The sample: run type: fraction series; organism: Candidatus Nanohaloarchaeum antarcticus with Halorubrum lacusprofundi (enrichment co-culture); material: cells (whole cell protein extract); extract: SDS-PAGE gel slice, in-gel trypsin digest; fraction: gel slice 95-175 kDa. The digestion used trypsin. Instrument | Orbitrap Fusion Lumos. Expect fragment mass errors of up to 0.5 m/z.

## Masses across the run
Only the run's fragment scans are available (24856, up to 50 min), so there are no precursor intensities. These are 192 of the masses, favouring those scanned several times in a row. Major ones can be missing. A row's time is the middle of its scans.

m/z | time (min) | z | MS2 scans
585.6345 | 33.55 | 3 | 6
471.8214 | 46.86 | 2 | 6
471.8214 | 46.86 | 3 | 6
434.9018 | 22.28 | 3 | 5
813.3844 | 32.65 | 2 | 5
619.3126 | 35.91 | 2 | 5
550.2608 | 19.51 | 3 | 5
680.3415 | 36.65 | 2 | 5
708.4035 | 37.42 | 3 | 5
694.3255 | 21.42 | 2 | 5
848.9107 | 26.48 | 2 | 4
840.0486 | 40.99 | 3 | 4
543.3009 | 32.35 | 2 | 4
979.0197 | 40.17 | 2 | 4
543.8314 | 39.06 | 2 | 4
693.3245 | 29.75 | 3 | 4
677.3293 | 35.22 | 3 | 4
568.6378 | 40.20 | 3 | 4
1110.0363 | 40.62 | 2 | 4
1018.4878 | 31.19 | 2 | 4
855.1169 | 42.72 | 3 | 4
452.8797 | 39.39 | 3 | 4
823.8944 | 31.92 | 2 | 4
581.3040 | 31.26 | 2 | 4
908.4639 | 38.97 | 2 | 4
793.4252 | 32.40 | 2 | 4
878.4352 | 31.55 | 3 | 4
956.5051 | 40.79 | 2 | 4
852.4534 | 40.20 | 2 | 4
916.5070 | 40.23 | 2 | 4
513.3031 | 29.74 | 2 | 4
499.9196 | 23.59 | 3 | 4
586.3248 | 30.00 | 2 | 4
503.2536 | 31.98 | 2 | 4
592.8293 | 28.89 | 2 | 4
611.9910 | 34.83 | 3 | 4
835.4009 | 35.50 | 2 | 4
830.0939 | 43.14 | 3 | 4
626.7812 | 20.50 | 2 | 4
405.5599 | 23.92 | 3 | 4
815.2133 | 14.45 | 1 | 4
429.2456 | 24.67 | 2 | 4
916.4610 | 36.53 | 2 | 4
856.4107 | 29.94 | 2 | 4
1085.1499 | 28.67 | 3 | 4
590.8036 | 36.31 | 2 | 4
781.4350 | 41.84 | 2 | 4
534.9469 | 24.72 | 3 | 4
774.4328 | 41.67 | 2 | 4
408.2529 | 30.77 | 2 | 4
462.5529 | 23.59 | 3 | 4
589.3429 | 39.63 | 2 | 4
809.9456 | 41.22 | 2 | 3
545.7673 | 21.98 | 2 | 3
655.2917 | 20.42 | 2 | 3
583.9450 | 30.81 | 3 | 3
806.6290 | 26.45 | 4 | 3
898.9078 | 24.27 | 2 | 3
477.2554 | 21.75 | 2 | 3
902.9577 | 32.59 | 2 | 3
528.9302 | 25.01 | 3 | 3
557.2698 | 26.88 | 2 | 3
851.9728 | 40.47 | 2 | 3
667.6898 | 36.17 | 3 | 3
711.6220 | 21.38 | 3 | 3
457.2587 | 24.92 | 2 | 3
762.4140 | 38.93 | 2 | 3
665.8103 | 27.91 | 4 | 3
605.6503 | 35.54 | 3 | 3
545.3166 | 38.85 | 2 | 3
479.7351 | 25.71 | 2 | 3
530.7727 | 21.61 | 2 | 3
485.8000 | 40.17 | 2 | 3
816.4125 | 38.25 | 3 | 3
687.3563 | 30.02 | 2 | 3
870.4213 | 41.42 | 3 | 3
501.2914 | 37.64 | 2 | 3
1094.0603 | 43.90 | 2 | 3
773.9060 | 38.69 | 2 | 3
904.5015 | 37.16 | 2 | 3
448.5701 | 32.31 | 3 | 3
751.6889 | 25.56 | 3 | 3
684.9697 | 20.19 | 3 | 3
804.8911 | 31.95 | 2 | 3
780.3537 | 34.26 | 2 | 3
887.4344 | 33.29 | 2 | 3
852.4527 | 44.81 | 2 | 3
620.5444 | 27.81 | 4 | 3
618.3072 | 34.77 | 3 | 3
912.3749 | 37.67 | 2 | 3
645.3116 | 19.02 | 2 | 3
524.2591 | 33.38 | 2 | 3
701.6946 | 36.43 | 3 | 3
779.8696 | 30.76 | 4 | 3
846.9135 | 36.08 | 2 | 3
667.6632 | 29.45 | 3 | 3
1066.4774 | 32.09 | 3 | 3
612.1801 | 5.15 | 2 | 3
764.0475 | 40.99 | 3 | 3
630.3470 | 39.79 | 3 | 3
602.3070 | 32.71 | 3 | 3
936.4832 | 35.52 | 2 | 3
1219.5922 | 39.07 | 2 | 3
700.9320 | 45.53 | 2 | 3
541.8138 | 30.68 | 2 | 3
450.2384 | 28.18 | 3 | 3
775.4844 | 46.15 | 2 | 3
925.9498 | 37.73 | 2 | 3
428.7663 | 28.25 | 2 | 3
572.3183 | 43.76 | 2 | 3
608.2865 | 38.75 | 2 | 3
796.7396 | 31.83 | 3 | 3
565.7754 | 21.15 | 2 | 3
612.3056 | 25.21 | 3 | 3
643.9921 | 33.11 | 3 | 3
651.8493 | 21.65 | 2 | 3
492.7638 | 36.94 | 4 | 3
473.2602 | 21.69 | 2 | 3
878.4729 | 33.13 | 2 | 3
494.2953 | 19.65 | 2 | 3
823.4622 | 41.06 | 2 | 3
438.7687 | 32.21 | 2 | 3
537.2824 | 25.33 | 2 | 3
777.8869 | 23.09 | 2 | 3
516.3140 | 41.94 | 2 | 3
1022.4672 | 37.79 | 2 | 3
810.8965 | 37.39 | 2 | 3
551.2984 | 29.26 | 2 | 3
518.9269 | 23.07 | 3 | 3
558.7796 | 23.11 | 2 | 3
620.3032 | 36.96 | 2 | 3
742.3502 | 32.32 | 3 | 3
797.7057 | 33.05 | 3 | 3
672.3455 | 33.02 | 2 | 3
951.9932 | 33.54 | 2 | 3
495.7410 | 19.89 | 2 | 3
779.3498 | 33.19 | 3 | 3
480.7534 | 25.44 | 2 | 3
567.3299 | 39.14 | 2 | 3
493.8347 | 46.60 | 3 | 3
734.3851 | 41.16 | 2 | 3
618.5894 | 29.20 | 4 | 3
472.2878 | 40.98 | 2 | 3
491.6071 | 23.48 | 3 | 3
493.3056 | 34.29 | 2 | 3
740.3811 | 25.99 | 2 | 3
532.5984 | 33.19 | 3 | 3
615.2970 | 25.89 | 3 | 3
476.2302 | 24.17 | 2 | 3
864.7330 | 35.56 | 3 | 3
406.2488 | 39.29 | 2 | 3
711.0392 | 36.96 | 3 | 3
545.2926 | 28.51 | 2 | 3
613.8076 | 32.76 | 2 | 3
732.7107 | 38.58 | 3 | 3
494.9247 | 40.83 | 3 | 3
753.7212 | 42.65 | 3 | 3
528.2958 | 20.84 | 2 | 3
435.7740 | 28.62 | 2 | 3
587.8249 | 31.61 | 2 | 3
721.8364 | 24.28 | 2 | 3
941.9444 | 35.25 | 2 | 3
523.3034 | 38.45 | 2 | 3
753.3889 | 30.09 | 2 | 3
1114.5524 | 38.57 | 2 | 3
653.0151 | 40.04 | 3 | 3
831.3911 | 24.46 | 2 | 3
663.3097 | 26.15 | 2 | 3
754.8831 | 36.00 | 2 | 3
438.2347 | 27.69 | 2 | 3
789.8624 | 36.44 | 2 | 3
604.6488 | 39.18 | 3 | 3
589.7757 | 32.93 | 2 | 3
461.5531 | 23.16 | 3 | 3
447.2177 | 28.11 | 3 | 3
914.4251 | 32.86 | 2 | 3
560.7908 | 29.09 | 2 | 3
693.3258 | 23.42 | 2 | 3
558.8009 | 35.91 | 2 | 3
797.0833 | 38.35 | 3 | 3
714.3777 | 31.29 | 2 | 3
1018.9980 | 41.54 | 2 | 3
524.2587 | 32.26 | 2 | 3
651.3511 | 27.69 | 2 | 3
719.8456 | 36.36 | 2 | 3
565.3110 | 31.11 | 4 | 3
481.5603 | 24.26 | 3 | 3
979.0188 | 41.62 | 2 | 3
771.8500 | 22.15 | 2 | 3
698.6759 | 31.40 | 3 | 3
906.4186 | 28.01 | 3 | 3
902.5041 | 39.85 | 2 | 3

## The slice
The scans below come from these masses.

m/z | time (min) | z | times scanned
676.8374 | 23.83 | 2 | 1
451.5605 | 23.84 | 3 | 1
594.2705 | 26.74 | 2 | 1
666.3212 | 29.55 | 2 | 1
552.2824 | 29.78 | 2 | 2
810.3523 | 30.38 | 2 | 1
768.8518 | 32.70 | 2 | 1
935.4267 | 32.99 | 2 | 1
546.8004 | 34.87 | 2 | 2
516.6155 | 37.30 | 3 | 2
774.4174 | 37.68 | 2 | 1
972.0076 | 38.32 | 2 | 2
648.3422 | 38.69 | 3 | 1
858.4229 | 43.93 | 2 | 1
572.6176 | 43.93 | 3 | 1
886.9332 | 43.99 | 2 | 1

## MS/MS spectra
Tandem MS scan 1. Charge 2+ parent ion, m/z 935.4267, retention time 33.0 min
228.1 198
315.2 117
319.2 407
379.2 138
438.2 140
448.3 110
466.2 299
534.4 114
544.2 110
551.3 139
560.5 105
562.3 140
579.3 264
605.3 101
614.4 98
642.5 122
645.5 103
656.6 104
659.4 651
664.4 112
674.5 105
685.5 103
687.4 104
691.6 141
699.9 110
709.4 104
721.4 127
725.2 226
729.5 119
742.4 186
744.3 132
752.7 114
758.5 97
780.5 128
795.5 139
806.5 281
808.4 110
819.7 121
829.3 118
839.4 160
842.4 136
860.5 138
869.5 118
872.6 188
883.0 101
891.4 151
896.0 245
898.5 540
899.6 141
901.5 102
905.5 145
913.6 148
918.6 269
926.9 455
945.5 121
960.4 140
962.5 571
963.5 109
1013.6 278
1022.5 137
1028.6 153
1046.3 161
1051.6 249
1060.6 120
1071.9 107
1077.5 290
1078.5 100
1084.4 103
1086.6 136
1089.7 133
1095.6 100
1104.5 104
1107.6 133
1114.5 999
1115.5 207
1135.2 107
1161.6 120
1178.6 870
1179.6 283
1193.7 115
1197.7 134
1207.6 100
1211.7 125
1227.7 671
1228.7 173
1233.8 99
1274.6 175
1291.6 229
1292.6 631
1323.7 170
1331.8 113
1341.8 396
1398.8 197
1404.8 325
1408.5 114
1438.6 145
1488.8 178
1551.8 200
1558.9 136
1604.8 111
Annotation: no ion series assigned
Top hit: unidentified

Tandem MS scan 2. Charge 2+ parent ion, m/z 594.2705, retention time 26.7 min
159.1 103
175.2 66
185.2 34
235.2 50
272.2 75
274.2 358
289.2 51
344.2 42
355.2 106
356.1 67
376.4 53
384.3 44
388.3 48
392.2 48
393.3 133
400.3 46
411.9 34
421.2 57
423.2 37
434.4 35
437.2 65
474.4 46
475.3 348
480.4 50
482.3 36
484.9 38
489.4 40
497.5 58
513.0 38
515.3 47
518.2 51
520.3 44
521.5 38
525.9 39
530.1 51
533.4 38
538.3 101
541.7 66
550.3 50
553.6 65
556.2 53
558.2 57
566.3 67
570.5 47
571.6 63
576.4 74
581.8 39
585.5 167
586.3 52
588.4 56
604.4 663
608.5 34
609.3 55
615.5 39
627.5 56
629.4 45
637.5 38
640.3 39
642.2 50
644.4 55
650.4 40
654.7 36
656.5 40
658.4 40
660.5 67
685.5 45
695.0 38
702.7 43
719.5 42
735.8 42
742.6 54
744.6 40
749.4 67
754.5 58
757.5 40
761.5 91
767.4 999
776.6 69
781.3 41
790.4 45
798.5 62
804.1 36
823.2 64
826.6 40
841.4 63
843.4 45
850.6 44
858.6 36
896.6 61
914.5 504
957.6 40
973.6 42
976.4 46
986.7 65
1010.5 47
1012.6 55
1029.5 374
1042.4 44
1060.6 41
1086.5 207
Annotation: y1+ (175.2) | y2+ (289.2) | y3+ (388.3) | y4+ (475.3) | y5+ (604.4) | y6+ (767.4) | y7+ (914.5) | y8+ (1029.5) | y9+ (1086.5) | b2+ (159.1) | b3+ (274.2) | b4+ (421.2) | y2-NH3+ (272.2) | y6-H2O+ (749.4) | b5-H2O+ (566.3) | a4+ (393.3) | precursor-H2O++ (585.5)
Top hit: TGDFYESVNR (secure, 99%)

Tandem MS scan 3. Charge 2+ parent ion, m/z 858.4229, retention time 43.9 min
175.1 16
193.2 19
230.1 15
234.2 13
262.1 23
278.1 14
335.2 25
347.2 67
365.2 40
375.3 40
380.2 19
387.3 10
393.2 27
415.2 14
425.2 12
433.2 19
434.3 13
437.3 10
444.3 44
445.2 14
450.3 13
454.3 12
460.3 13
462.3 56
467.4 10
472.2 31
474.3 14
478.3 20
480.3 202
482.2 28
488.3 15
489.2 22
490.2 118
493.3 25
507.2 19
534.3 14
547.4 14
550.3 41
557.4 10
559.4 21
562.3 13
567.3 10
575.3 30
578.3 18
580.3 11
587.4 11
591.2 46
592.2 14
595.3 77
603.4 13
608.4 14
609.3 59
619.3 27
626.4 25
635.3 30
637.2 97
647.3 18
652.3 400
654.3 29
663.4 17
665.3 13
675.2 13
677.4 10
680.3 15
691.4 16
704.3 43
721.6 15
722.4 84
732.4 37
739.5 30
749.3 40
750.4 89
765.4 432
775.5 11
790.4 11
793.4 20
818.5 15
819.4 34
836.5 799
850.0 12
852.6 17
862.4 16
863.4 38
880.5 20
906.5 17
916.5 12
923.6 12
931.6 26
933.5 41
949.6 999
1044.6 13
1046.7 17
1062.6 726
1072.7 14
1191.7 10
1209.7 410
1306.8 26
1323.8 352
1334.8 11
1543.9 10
Annotation: y4+ (480.3) | y5+ (595.3) | y6+ (652.3) | y7+ (765.4) | y8+ (836.5) | y9+ (949.6) | y10+ (1062.6) | y11+ (1209.7) | y12+ (1323.8) | b6+ (654.3) | b8+ (880.5) | y4-H2O+ (462.3) | y6-NH3+ (635.3) | y8-NH3+ (819.4) | y9-H2O+ (931.6) | b5-H2O+ (489.2) | b5-NH3+ (490.2) | b6-NH3+ (637.2) | b7-H2O+ (749.3) | b7-NH3+ (750.4) | b8-NH3+ (863.4) | b9-H2O+ (933.5) | a4+ (365.2) | a6+ (626.4) | a7+ (739.5)
Top hit: GDGYNFLLALGDSFAR (secure, 99%)

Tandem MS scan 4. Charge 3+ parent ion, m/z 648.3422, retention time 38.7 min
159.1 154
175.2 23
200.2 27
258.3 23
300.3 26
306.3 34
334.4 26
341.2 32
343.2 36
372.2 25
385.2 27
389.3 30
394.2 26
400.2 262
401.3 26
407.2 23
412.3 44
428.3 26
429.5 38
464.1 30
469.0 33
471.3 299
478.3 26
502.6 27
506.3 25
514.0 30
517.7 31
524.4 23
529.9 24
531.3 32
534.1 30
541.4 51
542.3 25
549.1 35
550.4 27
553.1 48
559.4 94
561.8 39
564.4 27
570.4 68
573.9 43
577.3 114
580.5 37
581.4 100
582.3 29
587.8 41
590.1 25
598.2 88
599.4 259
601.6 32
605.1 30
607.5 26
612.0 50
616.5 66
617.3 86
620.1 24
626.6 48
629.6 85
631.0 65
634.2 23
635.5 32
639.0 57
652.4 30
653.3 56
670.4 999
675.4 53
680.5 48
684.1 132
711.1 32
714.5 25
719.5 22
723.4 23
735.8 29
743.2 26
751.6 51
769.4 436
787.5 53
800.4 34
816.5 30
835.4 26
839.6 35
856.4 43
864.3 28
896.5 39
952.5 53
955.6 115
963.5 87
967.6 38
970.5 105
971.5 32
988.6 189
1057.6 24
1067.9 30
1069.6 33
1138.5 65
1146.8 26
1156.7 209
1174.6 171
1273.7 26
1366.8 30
Annotation: y1+ (175.2) | y3+ (343.2) | y4+ (400.2) | y5+ (471.3) | y6+ (599.4) | y7+ (670.4) | y8+ (769.4) | y9+ (955.6) | y10+ (1069.6) | y11+ (1156.7) | y12++ (635.5) | y13+ (1366.8) | y13++ (684.1) | y14++ (719.5) | b3+ (258.3) | b5+ (506.3) | b6+ (577.3) | b8+ (787.5) | b10+ (988.6) | b11+ (1174.6) | b12+ (1273.7) | y6-H2O+ (581.4) | y7-H2O+ (652.4) | y7-NH3+ (653.3) | b4-H2O+ (341.2) | b6-H2O+ (559.4) | b10-H2O+ (970.5) | Imm-W (159.1) | y4+ isotope (401.3) | b10-H2O+ isotope (971.5)
Top hit: LGSTFAPLSNWVAQAGPAR (secure, 99%)

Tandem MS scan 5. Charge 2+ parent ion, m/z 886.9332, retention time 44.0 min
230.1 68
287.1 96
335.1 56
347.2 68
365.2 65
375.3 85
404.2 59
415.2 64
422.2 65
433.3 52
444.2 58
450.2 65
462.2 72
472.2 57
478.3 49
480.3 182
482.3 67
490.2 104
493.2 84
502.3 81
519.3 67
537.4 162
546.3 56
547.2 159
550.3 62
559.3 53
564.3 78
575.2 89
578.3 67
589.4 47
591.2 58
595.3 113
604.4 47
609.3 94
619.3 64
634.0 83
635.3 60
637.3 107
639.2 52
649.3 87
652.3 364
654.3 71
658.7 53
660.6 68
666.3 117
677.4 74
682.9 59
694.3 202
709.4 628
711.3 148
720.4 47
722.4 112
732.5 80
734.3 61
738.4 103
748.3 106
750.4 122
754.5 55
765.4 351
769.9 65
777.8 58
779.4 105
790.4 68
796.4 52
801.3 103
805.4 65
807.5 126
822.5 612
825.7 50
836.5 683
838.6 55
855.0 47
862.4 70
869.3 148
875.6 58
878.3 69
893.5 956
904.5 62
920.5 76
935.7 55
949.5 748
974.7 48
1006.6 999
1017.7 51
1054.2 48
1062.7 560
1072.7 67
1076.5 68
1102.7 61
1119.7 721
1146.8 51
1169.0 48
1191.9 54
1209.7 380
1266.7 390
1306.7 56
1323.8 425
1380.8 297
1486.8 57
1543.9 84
Compared with scan 3, this peptide measures about 57.02 Da heavier. Recurring here: that scan's y5+, y6+, y7+, y8+, y9+, y10+, y11+ and y12+. Moved by the same mass: that scan's b6+ to 711.3.
Annotation: y4+ (480.3) | y5+ (595.3) | y6+ (652.3) | y7+ (765.4) | y8+ (836.5) | y9+ (949.5) | y10+ (1062.7) | y11+ (1209.7) | y12+ (1323.8) | y13+ (1486.8) | y14+ (1543.9) | b2+ (230.1) | b3+ (287.1) | b4+ (450.2) | b5+ (564.3) | b6+ (711.3) | b13+ (1380.8) | y3-H2O+ (375.3) | y4-H2O+ (462.2) | y5-NH3+ (578.3) | y6-NH3+ (635.3) | y7-NH3+ (748.3) | y12-NH3+ (1306.7) | b5-H2O+ (546.3) | b5-NH3+ (547.2) | b6-NH3+ (694.3) | b7-NH3+ (807.5) | b8-NH3+ (920.5) | a4+ (422.2) | a7+ (796.4)
Top hit: GD[Carbamidomethyl]GYNFLLALGDSFAR (favoured, 65%); else [Carbamidomethyl]-GDGYNFLLALGDSFAR (outside chance, 5%)
The peaks do not settle the modification site.

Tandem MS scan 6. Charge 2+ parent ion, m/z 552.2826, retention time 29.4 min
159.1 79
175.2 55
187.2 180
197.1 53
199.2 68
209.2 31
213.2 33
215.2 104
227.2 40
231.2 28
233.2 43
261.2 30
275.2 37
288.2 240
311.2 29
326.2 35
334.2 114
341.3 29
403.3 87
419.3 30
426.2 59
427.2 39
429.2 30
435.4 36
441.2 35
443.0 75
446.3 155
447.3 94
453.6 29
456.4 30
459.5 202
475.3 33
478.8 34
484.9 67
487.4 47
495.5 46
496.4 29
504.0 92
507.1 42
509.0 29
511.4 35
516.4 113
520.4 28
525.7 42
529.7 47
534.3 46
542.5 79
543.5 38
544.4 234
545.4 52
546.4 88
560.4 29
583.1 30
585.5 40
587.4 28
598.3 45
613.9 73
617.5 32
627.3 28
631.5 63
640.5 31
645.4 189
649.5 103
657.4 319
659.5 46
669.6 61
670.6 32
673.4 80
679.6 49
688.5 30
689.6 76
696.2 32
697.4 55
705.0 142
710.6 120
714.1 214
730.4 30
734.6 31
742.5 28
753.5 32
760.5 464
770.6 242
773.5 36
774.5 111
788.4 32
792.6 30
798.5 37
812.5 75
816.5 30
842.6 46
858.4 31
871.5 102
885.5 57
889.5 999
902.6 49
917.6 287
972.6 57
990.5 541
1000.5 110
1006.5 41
Annotation: y1+ (175.2) | y2+ (288.2) | y3+ (403.3) | y4+ (516.4) | y5+ (645.4) | y6+ (760.5) | y7+ (889.5) | y8+ (990.5) | b2+ (215.2) | b7+ (816.5) | y6-H2O+ (742.5) | y7-H2O+ (871.5) | y8-H2O+ (972.6) | b2-H2O+ (197.1) | b3-H2O+ (326.2) | b4-H2O+ (441.2) | a2+ (187.2)
Top hit: LTEDELDIR (secure, 99%)

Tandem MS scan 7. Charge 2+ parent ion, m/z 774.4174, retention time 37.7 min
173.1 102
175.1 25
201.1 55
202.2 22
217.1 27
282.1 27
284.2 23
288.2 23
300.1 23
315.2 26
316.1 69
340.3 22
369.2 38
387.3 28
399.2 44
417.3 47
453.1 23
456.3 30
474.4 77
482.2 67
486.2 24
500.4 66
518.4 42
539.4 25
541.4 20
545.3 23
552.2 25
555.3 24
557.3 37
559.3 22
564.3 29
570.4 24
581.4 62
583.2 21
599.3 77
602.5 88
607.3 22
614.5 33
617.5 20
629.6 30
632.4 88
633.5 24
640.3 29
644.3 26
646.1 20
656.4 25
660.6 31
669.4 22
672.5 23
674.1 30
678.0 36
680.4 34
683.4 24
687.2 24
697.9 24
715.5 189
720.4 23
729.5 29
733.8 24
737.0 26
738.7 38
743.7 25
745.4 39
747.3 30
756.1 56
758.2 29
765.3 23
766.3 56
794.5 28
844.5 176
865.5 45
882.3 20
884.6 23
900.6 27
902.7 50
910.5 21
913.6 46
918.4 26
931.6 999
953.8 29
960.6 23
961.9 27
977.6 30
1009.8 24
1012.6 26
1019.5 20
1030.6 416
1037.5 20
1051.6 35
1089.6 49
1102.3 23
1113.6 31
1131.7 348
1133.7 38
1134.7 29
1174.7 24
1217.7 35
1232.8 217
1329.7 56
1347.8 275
Annotation: y1+ (175.1) | y3+ (387.3) | y4+ (474.4) | y5+ (602.5) | y6+ (715.5) | y7+ (844.5) | y8+ (931.6) | y9+ (1030.6) | y10+ (1131.7) | y11+ (1232.8) | y12+ (1347.8) | b2+ (201.1) | b3+ (316.1) | b5+ (518.4) | b6+ (617.5) | y8-H2O+ (913.6) | y9-H2O+ (1012.6) | y12-H2O+ (1329.7) | b4-H2O+ (399.2) | b6-H2O+ (599.3) | a2+ (173.1)
Top hit: SLDTTVSELQSVIR (secure, 99%)

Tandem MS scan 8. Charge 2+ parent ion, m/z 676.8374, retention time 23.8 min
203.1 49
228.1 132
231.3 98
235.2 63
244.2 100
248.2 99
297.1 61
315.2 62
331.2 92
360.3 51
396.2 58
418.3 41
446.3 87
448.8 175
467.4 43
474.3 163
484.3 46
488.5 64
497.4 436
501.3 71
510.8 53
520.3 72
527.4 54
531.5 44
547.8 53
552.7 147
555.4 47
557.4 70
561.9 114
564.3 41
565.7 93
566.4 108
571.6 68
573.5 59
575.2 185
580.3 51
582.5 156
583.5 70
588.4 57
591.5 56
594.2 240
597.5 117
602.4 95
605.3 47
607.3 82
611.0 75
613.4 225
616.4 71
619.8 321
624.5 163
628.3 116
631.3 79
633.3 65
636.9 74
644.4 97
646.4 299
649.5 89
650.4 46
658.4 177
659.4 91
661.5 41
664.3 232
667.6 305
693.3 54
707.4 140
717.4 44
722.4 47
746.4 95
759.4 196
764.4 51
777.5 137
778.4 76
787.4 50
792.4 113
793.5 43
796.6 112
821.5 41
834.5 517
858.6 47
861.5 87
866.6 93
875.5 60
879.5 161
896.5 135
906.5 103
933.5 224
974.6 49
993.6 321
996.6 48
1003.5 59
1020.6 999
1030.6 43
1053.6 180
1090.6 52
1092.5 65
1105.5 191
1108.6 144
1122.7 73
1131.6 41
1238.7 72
Annotation: y2+ (248.2) | y4+ (474.3) | y5+ (575.2) | y6+ (646.4) | y7+ (759.4) | y8+ (896.5) | y8++ (448.8) | y9+ (993.6) | y9++ (497.4) | y10+ (1122.7) | y10++ (561.9) | b5+ (594.2) | b6+ (707.4) | b7+ (778.4) | b8+ (879.5) | b10+ (1105.5) | y5-H2O+ (557.4) | b8-H2O+ (861.5) | a2+ (203.1) | b2+ or y2-NH3+ (231.3) | precursor-H2O++ (667.6)
Top hit: TEEPHIATPETK (secure, 99%)

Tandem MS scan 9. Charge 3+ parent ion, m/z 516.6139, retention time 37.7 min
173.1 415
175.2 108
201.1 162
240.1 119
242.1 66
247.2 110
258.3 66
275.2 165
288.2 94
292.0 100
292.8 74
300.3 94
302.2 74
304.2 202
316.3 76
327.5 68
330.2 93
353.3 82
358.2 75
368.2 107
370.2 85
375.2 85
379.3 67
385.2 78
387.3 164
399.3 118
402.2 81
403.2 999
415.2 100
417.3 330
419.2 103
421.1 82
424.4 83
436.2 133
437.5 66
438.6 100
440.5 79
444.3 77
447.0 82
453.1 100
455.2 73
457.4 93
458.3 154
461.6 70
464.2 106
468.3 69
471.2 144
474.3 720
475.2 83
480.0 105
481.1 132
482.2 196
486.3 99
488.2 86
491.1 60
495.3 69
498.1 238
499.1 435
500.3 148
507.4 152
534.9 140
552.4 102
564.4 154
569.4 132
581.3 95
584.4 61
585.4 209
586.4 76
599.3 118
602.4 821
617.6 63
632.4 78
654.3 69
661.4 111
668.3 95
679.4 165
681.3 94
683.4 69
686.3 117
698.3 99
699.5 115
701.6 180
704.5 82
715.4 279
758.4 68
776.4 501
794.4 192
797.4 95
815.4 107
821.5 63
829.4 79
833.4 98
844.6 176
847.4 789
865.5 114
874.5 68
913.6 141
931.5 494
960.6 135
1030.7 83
Same neutral mass as scan 7, at another charge and at about the same time. Shared peaks include that scan's y1+, y3+, y4+, y5+, y6+, y7+, y8+ and y9+.
Annotation: y1+ (175.2) | y2+ (288.2) | y3+ (387.3) | y4+ (474.3) | y5+ (602.4) | y6+ (715.4) | y6++ (358.2) | y7+ (844.6) | y8+ (931.5) | y9+ (1030.7) | b2+ (201.1) | b3+ (316.3) | b8+ (833.4) | b11++ (581.3) | y5-H2O+ (584.4) | y5-NH3+ (585.4) | b4-H2O+ (399.3) | b6-H2O+ (599.3) | b7-H2O+ (686.3) | b8-H2O+ (815.4) | a2+ (173.1) | b4+ or b8++ (417.3) | y4+ isotope (475.2) | y5-NH3+ isotope (586.4)
Top hit: SLDTTVSELQSVIR (secure, 99%)

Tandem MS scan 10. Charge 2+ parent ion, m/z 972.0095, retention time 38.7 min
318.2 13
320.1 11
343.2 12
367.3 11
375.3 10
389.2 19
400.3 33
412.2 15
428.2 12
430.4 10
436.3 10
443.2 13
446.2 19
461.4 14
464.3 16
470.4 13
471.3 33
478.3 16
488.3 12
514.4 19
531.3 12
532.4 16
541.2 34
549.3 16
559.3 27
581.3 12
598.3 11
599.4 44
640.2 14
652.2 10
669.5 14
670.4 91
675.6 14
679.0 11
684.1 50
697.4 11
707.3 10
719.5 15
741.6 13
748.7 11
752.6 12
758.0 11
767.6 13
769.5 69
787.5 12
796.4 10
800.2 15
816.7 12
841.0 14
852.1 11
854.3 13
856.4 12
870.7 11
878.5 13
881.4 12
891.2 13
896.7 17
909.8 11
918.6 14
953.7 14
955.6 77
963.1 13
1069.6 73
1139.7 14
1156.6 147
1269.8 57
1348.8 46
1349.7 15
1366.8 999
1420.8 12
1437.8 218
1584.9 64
Same neutral mass as scan 4, at another charge and at about the same time. The peaks in common include scan 4's y5+, y6+, y7+, y9+, y10+, y11+, y13+ and y13++.
Annotation: y4+ (400.3) | y5+ (471.3) | y6+ (599.4) | y7+ (670.4) | y9+ (955.6) | y10+ (1069.6) | y11+ (1156.6) | y12+ (1269.8) | y13+ (1366.8) | y13++ (684.1) | y14+ (1437.8) | y15+ (1584.9) | y13-H2O+ (1348.8) | b6-H2O+ (559.3)
Top hit: LGSTFAPLSNWVAQAGPAR (secure, 99%)

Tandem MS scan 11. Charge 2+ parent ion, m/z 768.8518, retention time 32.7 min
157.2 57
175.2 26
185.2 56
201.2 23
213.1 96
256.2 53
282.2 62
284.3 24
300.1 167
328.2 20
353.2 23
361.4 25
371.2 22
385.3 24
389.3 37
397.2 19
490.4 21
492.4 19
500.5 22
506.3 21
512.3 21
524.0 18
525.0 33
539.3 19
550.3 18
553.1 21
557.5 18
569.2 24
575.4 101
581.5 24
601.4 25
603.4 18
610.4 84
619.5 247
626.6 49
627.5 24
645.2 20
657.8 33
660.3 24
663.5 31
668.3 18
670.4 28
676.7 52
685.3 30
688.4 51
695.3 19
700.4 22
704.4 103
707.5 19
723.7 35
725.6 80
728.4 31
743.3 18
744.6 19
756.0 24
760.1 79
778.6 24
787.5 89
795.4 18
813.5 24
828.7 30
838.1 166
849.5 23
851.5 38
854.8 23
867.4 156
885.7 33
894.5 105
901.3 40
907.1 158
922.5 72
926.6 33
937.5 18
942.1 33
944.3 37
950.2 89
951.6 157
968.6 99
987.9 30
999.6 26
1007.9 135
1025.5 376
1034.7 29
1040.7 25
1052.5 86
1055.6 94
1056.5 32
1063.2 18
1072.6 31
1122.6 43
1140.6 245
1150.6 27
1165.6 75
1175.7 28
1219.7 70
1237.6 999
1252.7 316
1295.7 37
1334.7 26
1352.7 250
Annotation: y1+ (175.2) | y3+ (389.3) | y4+ (575.4) | y5+ (704.4) | y6+ (867.4) | y7+ (968.6) | y8+ (1025.5) | y9+ (1140.6) | y10+ (1237.6) | y10++ (619.5) | y11+ (1352.7) | y12++ (725.6) | b2+ (185.2) | b3+ (300.1) | b4+ (397.2) | b5+ (512.3) | b6+ (569.2) | b7+ (670.4) | y6-H2O+ (849.5) | y9-H2O+ (1122.6) | y10-H2O+ (1219.7) | y10-H2O++ (610.4) | b3-H2O+ (282.2) | b9-H2O+ (944.3)
Top hit: SPDPDGTYEWTLR (secure, 99%)

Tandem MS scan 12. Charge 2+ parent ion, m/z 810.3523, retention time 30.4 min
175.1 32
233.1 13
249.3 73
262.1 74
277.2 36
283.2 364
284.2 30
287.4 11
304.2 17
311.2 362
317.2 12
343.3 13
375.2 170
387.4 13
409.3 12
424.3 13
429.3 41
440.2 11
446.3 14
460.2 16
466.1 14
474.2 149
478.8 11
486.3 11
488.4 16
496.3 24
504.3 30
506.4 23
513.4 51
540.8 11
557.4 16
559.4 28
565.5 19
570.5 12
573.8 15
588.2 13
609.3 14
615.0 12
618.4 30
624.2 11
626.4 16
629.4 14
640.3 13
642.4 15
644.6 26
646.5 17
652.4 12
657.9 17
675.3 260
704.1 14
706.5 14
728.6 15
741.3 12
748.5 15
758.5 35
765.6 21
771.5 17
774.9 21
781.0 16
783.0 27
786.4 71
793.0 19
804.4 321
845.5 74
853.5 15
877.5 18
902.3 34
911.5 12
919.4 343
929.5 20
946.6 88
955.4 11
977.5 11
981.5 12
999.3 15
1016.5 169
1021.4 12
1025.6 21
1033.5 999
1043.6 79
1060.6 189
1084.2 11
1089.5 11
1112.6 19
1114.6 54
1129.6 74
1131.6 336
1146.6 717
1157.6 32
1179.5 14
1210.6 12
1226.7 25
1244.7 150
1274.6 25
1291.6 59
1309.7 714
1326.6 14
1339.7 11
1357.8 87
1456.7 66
Annotation: y1+ (175.1) | y3+ (375.2) | y4+ (504.3) | y5+ (618.4) | y6+ (675.3) | y7+ (804.4) | y8+ (919.4) | y9+ (1033.5) | y10+ (1146.6) | y11+ (1309.7) | y12+ (1456.7) | b2+ (311.2) | b3+ (474.2) | y7-H2O+ (786.4) | y8-NH3+ (902.3) | y9-NH3+ (1016.5) | y10-NH3+ (1129.6) | y11-H2O+ (1291.6) | a2+ (283.2) | a4+ (559.4)
Top hit: YFYLNDEGNEAER (secure, 99%)

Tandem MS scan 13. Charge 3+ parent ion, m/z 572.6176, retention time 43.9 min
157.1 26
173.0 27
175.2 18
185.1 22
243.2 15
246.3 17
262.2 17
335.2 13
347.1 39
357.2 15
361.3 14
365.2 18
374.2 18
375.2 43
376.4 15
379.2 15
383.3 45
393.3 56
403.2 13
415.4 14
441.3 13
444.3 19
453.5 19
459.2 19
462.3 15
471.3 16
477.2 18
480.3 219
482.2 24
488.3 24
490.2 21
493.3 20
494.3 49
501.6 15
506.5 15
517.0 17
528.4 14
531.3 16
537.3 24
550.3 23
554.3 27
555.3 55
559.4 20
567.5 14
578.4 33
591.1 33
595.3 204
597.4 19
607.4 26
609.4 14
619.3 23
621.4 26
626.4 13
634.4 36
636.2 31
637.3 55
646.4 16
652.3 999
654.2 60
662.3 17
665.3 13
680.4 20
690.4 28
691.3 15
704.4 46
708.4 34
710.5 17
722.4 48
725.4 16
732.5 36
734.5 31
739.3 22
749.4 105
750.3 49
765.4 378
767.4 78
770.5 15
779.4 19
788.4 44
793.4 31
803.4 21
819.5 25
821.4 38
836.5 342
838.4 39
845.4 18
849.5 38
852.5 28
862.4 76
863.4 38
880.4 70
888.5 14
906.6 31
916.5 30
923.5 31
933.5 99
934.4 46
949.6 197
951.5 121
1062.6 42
Same neutral mass as scan 3, at another charge and at about the same time. Recurring here: that scan's b8+, y4+, y5+, y6+, y7+, y8+, y9+ and y10+.
Annotation: y4+ (480.3) | y5+ (595.3) | y6+ (652.3) | y7+ (765.4) | y8+ (836.5) | y9+ (949.6) | y10+ (1062.6) | b2+ (173.0) | b6+ (654.2) | b7+ (767.4) | b8+ (880.4) | b9+ (951.5) | y1-H2O+ (157.1) | y6-H2O+ (634.4) | b5-NH3+ (490.2) | b6-H2O+ (636.2) | b6-NH3+ (637.3) | b7-H2O+ (749.4) | b8-H2O+ (862.4) | b9-H2O+ (933.5) | b9-H2O+ isotope (934.4)
Top hit: GDGYNFLLALGDSFAR (secure, 99%)

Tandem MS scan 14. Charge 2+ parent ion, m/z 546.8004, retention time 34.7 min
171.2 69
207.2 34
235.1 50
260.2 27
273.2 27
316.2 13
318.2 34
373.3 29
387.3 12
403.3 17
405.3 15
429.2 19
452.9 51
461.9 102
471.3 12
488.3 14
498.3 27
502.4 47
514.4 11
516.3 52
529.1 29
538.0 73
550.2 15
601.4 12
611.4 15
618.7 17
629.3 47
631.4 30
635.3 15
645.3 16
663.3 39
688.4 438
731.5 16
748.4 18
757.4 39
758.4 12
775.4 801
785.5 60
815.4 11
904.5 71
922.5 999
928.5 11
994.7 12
Annotation: y2+ (260.2) | y3+ (373.3) | y4+ (502.4) | y5+ (631.4) | y6+ (688.4) | y7+ (775.4) | y8+ (922.5) | y8++ (461.9) | b2+ (171.2) | b3+ (318.2) | y7-H2O+ (757.4) | y8-H2O+ (904.5) | y8-H2O++ (452.9) | precursor-H2O++ (538.0)
Top hit: GLFSGEELLK (uncertain, 50%); else GIFSGEELLK (uncertain, 50%)
Leucine and isoleucine cannot be told apart here.

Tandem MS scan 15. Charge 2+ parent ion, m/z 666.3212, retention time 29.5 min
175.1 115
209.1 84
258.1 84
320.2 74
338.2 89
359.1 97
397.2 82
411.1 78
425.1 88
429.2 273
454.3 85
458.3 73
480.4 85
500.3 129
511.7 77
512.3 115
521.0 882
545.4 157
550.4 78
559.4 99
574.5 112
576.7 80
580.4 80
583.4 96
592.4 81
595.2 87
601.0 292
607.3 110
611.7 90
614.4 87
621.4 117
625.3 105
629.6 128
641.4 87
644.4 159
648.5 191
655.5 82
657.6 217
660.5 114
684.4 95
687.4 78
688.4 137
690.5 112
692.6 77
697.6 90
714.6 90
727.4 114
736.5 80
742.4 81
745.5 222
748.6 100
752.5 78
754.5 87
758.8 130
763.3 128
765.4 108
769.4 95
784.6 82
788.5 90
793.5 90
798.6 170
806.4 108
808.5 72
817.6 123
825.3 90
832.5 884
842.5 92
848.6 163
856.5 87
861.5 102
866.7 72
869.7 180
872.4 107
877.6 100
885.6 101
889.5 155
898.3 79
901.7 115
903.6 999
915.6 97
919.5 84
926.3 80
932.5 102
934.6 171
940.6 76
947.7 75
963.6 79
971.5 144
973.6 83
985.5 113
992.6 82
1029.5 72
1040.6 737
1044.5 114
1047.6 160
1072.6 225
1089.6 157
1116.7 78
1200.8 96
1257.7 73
Annotation: y1+ (175.1) | y4+ (545.4) | y5+ (644.4) | y6+ (745.5) | y7+ (832.5) | y8+ (903.6) | y9+ (1040.6) | y9++ (521.0) | y10+ (1200.8) | y10++ (601.0) | b3+ (429.2) | b4+ (500.3) | b9+ (1044.5) | y8-H2O+ (885.6) | b3-H2O+ (411.1) | b7-H2O+ (769.4) | precursor-H2O++ (657.6)
Top hit: MC[Carbamidomethyl]HASTVWALR (secure, 99%)

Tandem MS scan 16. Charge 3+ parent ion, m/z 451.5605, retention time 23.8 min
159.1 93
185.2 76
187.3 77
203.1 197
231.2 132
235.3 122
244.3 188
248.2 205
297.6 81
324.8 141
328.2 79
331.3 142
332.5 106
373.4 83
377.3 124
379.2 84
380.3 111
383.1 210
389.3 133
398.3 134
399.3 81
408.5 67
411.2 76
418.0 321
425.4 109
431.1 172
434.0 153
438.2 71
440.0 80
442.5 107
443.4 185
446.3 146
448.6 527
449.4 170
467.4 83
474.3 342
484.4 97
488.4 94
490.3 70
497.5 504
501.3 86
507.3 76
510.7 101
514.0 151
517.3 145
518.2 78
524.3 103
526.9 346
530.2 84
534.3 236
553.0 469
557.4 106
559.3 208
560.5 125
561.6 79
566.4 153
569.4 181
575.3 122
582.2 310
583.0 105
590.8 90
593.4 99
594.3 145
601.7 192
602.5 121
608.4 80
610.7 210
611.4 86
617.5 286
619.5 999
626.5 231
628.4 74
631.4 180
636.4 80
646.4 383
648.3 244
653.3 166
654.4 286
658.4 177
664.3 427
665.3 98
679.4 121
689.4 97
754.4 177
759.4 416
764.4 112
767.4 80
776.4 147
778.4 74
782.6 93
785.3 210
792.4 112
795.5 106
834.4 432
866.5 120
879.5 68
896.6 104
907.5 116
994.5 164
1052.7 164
Same neutral mass as scan 8, at another charge and at about the same time. Shared peaks include that scan's y2+, y4+, y5+, y6+, y7+, y8+, y8++ and y9++.
Annotation: y2+ (248.2) | y3+ (377.3) | y4+ (474.3) | y5+ (575.3) | y6+ (646.4) | y7+ (759.4) | y7++ (380.3) | y8+ (896.6) | y8++ (448.6) | y9++ (497.5) | y11++ (626.5) | y11+++ (418.0) | b2+ (231.2) | b5+ (594.3) | b7+ (778.4) | b8+ (879.5) | y6-H2O+ (628.4) | a2+ (203.1) | y10-H2O++ or b10++ (553.0)
Top hit: TEEPHIATPETK (secure, 99%)

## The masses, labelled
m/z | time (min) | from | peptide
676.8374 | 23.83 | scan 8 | TEEPHIATPETK
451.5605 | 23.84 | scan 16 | TEEPHIATPETK
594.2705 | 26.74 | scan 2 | TGDFYESVNR
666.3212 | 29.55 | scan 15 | MC[Carbamidomethyl]HASTVWALR
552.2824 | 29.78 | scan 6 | LTEDELDIR
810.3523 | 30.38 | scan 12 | YFYLNDEGNEAER
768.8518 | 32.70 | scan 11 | SPDPDGTYEWTLR
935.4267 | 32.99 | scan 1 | unassigned
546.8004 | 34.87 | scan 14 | GLFSGEELLK (I or L uncertain)
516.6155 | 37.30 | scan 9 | SLDTTVSELQSVIR
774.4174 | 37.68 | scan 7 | SLDTTVSELQSVIR
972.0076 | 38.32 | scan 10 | LGSTFAPLSNWVAQAGPAR
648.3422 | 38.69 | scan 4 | LGSTFAPLSNWVAQAGPAR
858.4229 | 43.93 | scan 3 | GDGYNFLLALGDSFAR
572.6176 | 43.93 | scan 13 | GDGYNFLLALGDSFAR
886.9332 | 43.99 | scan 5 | GD[Carbamidomethyl]GYNFLLALGDSFAR (uncertain)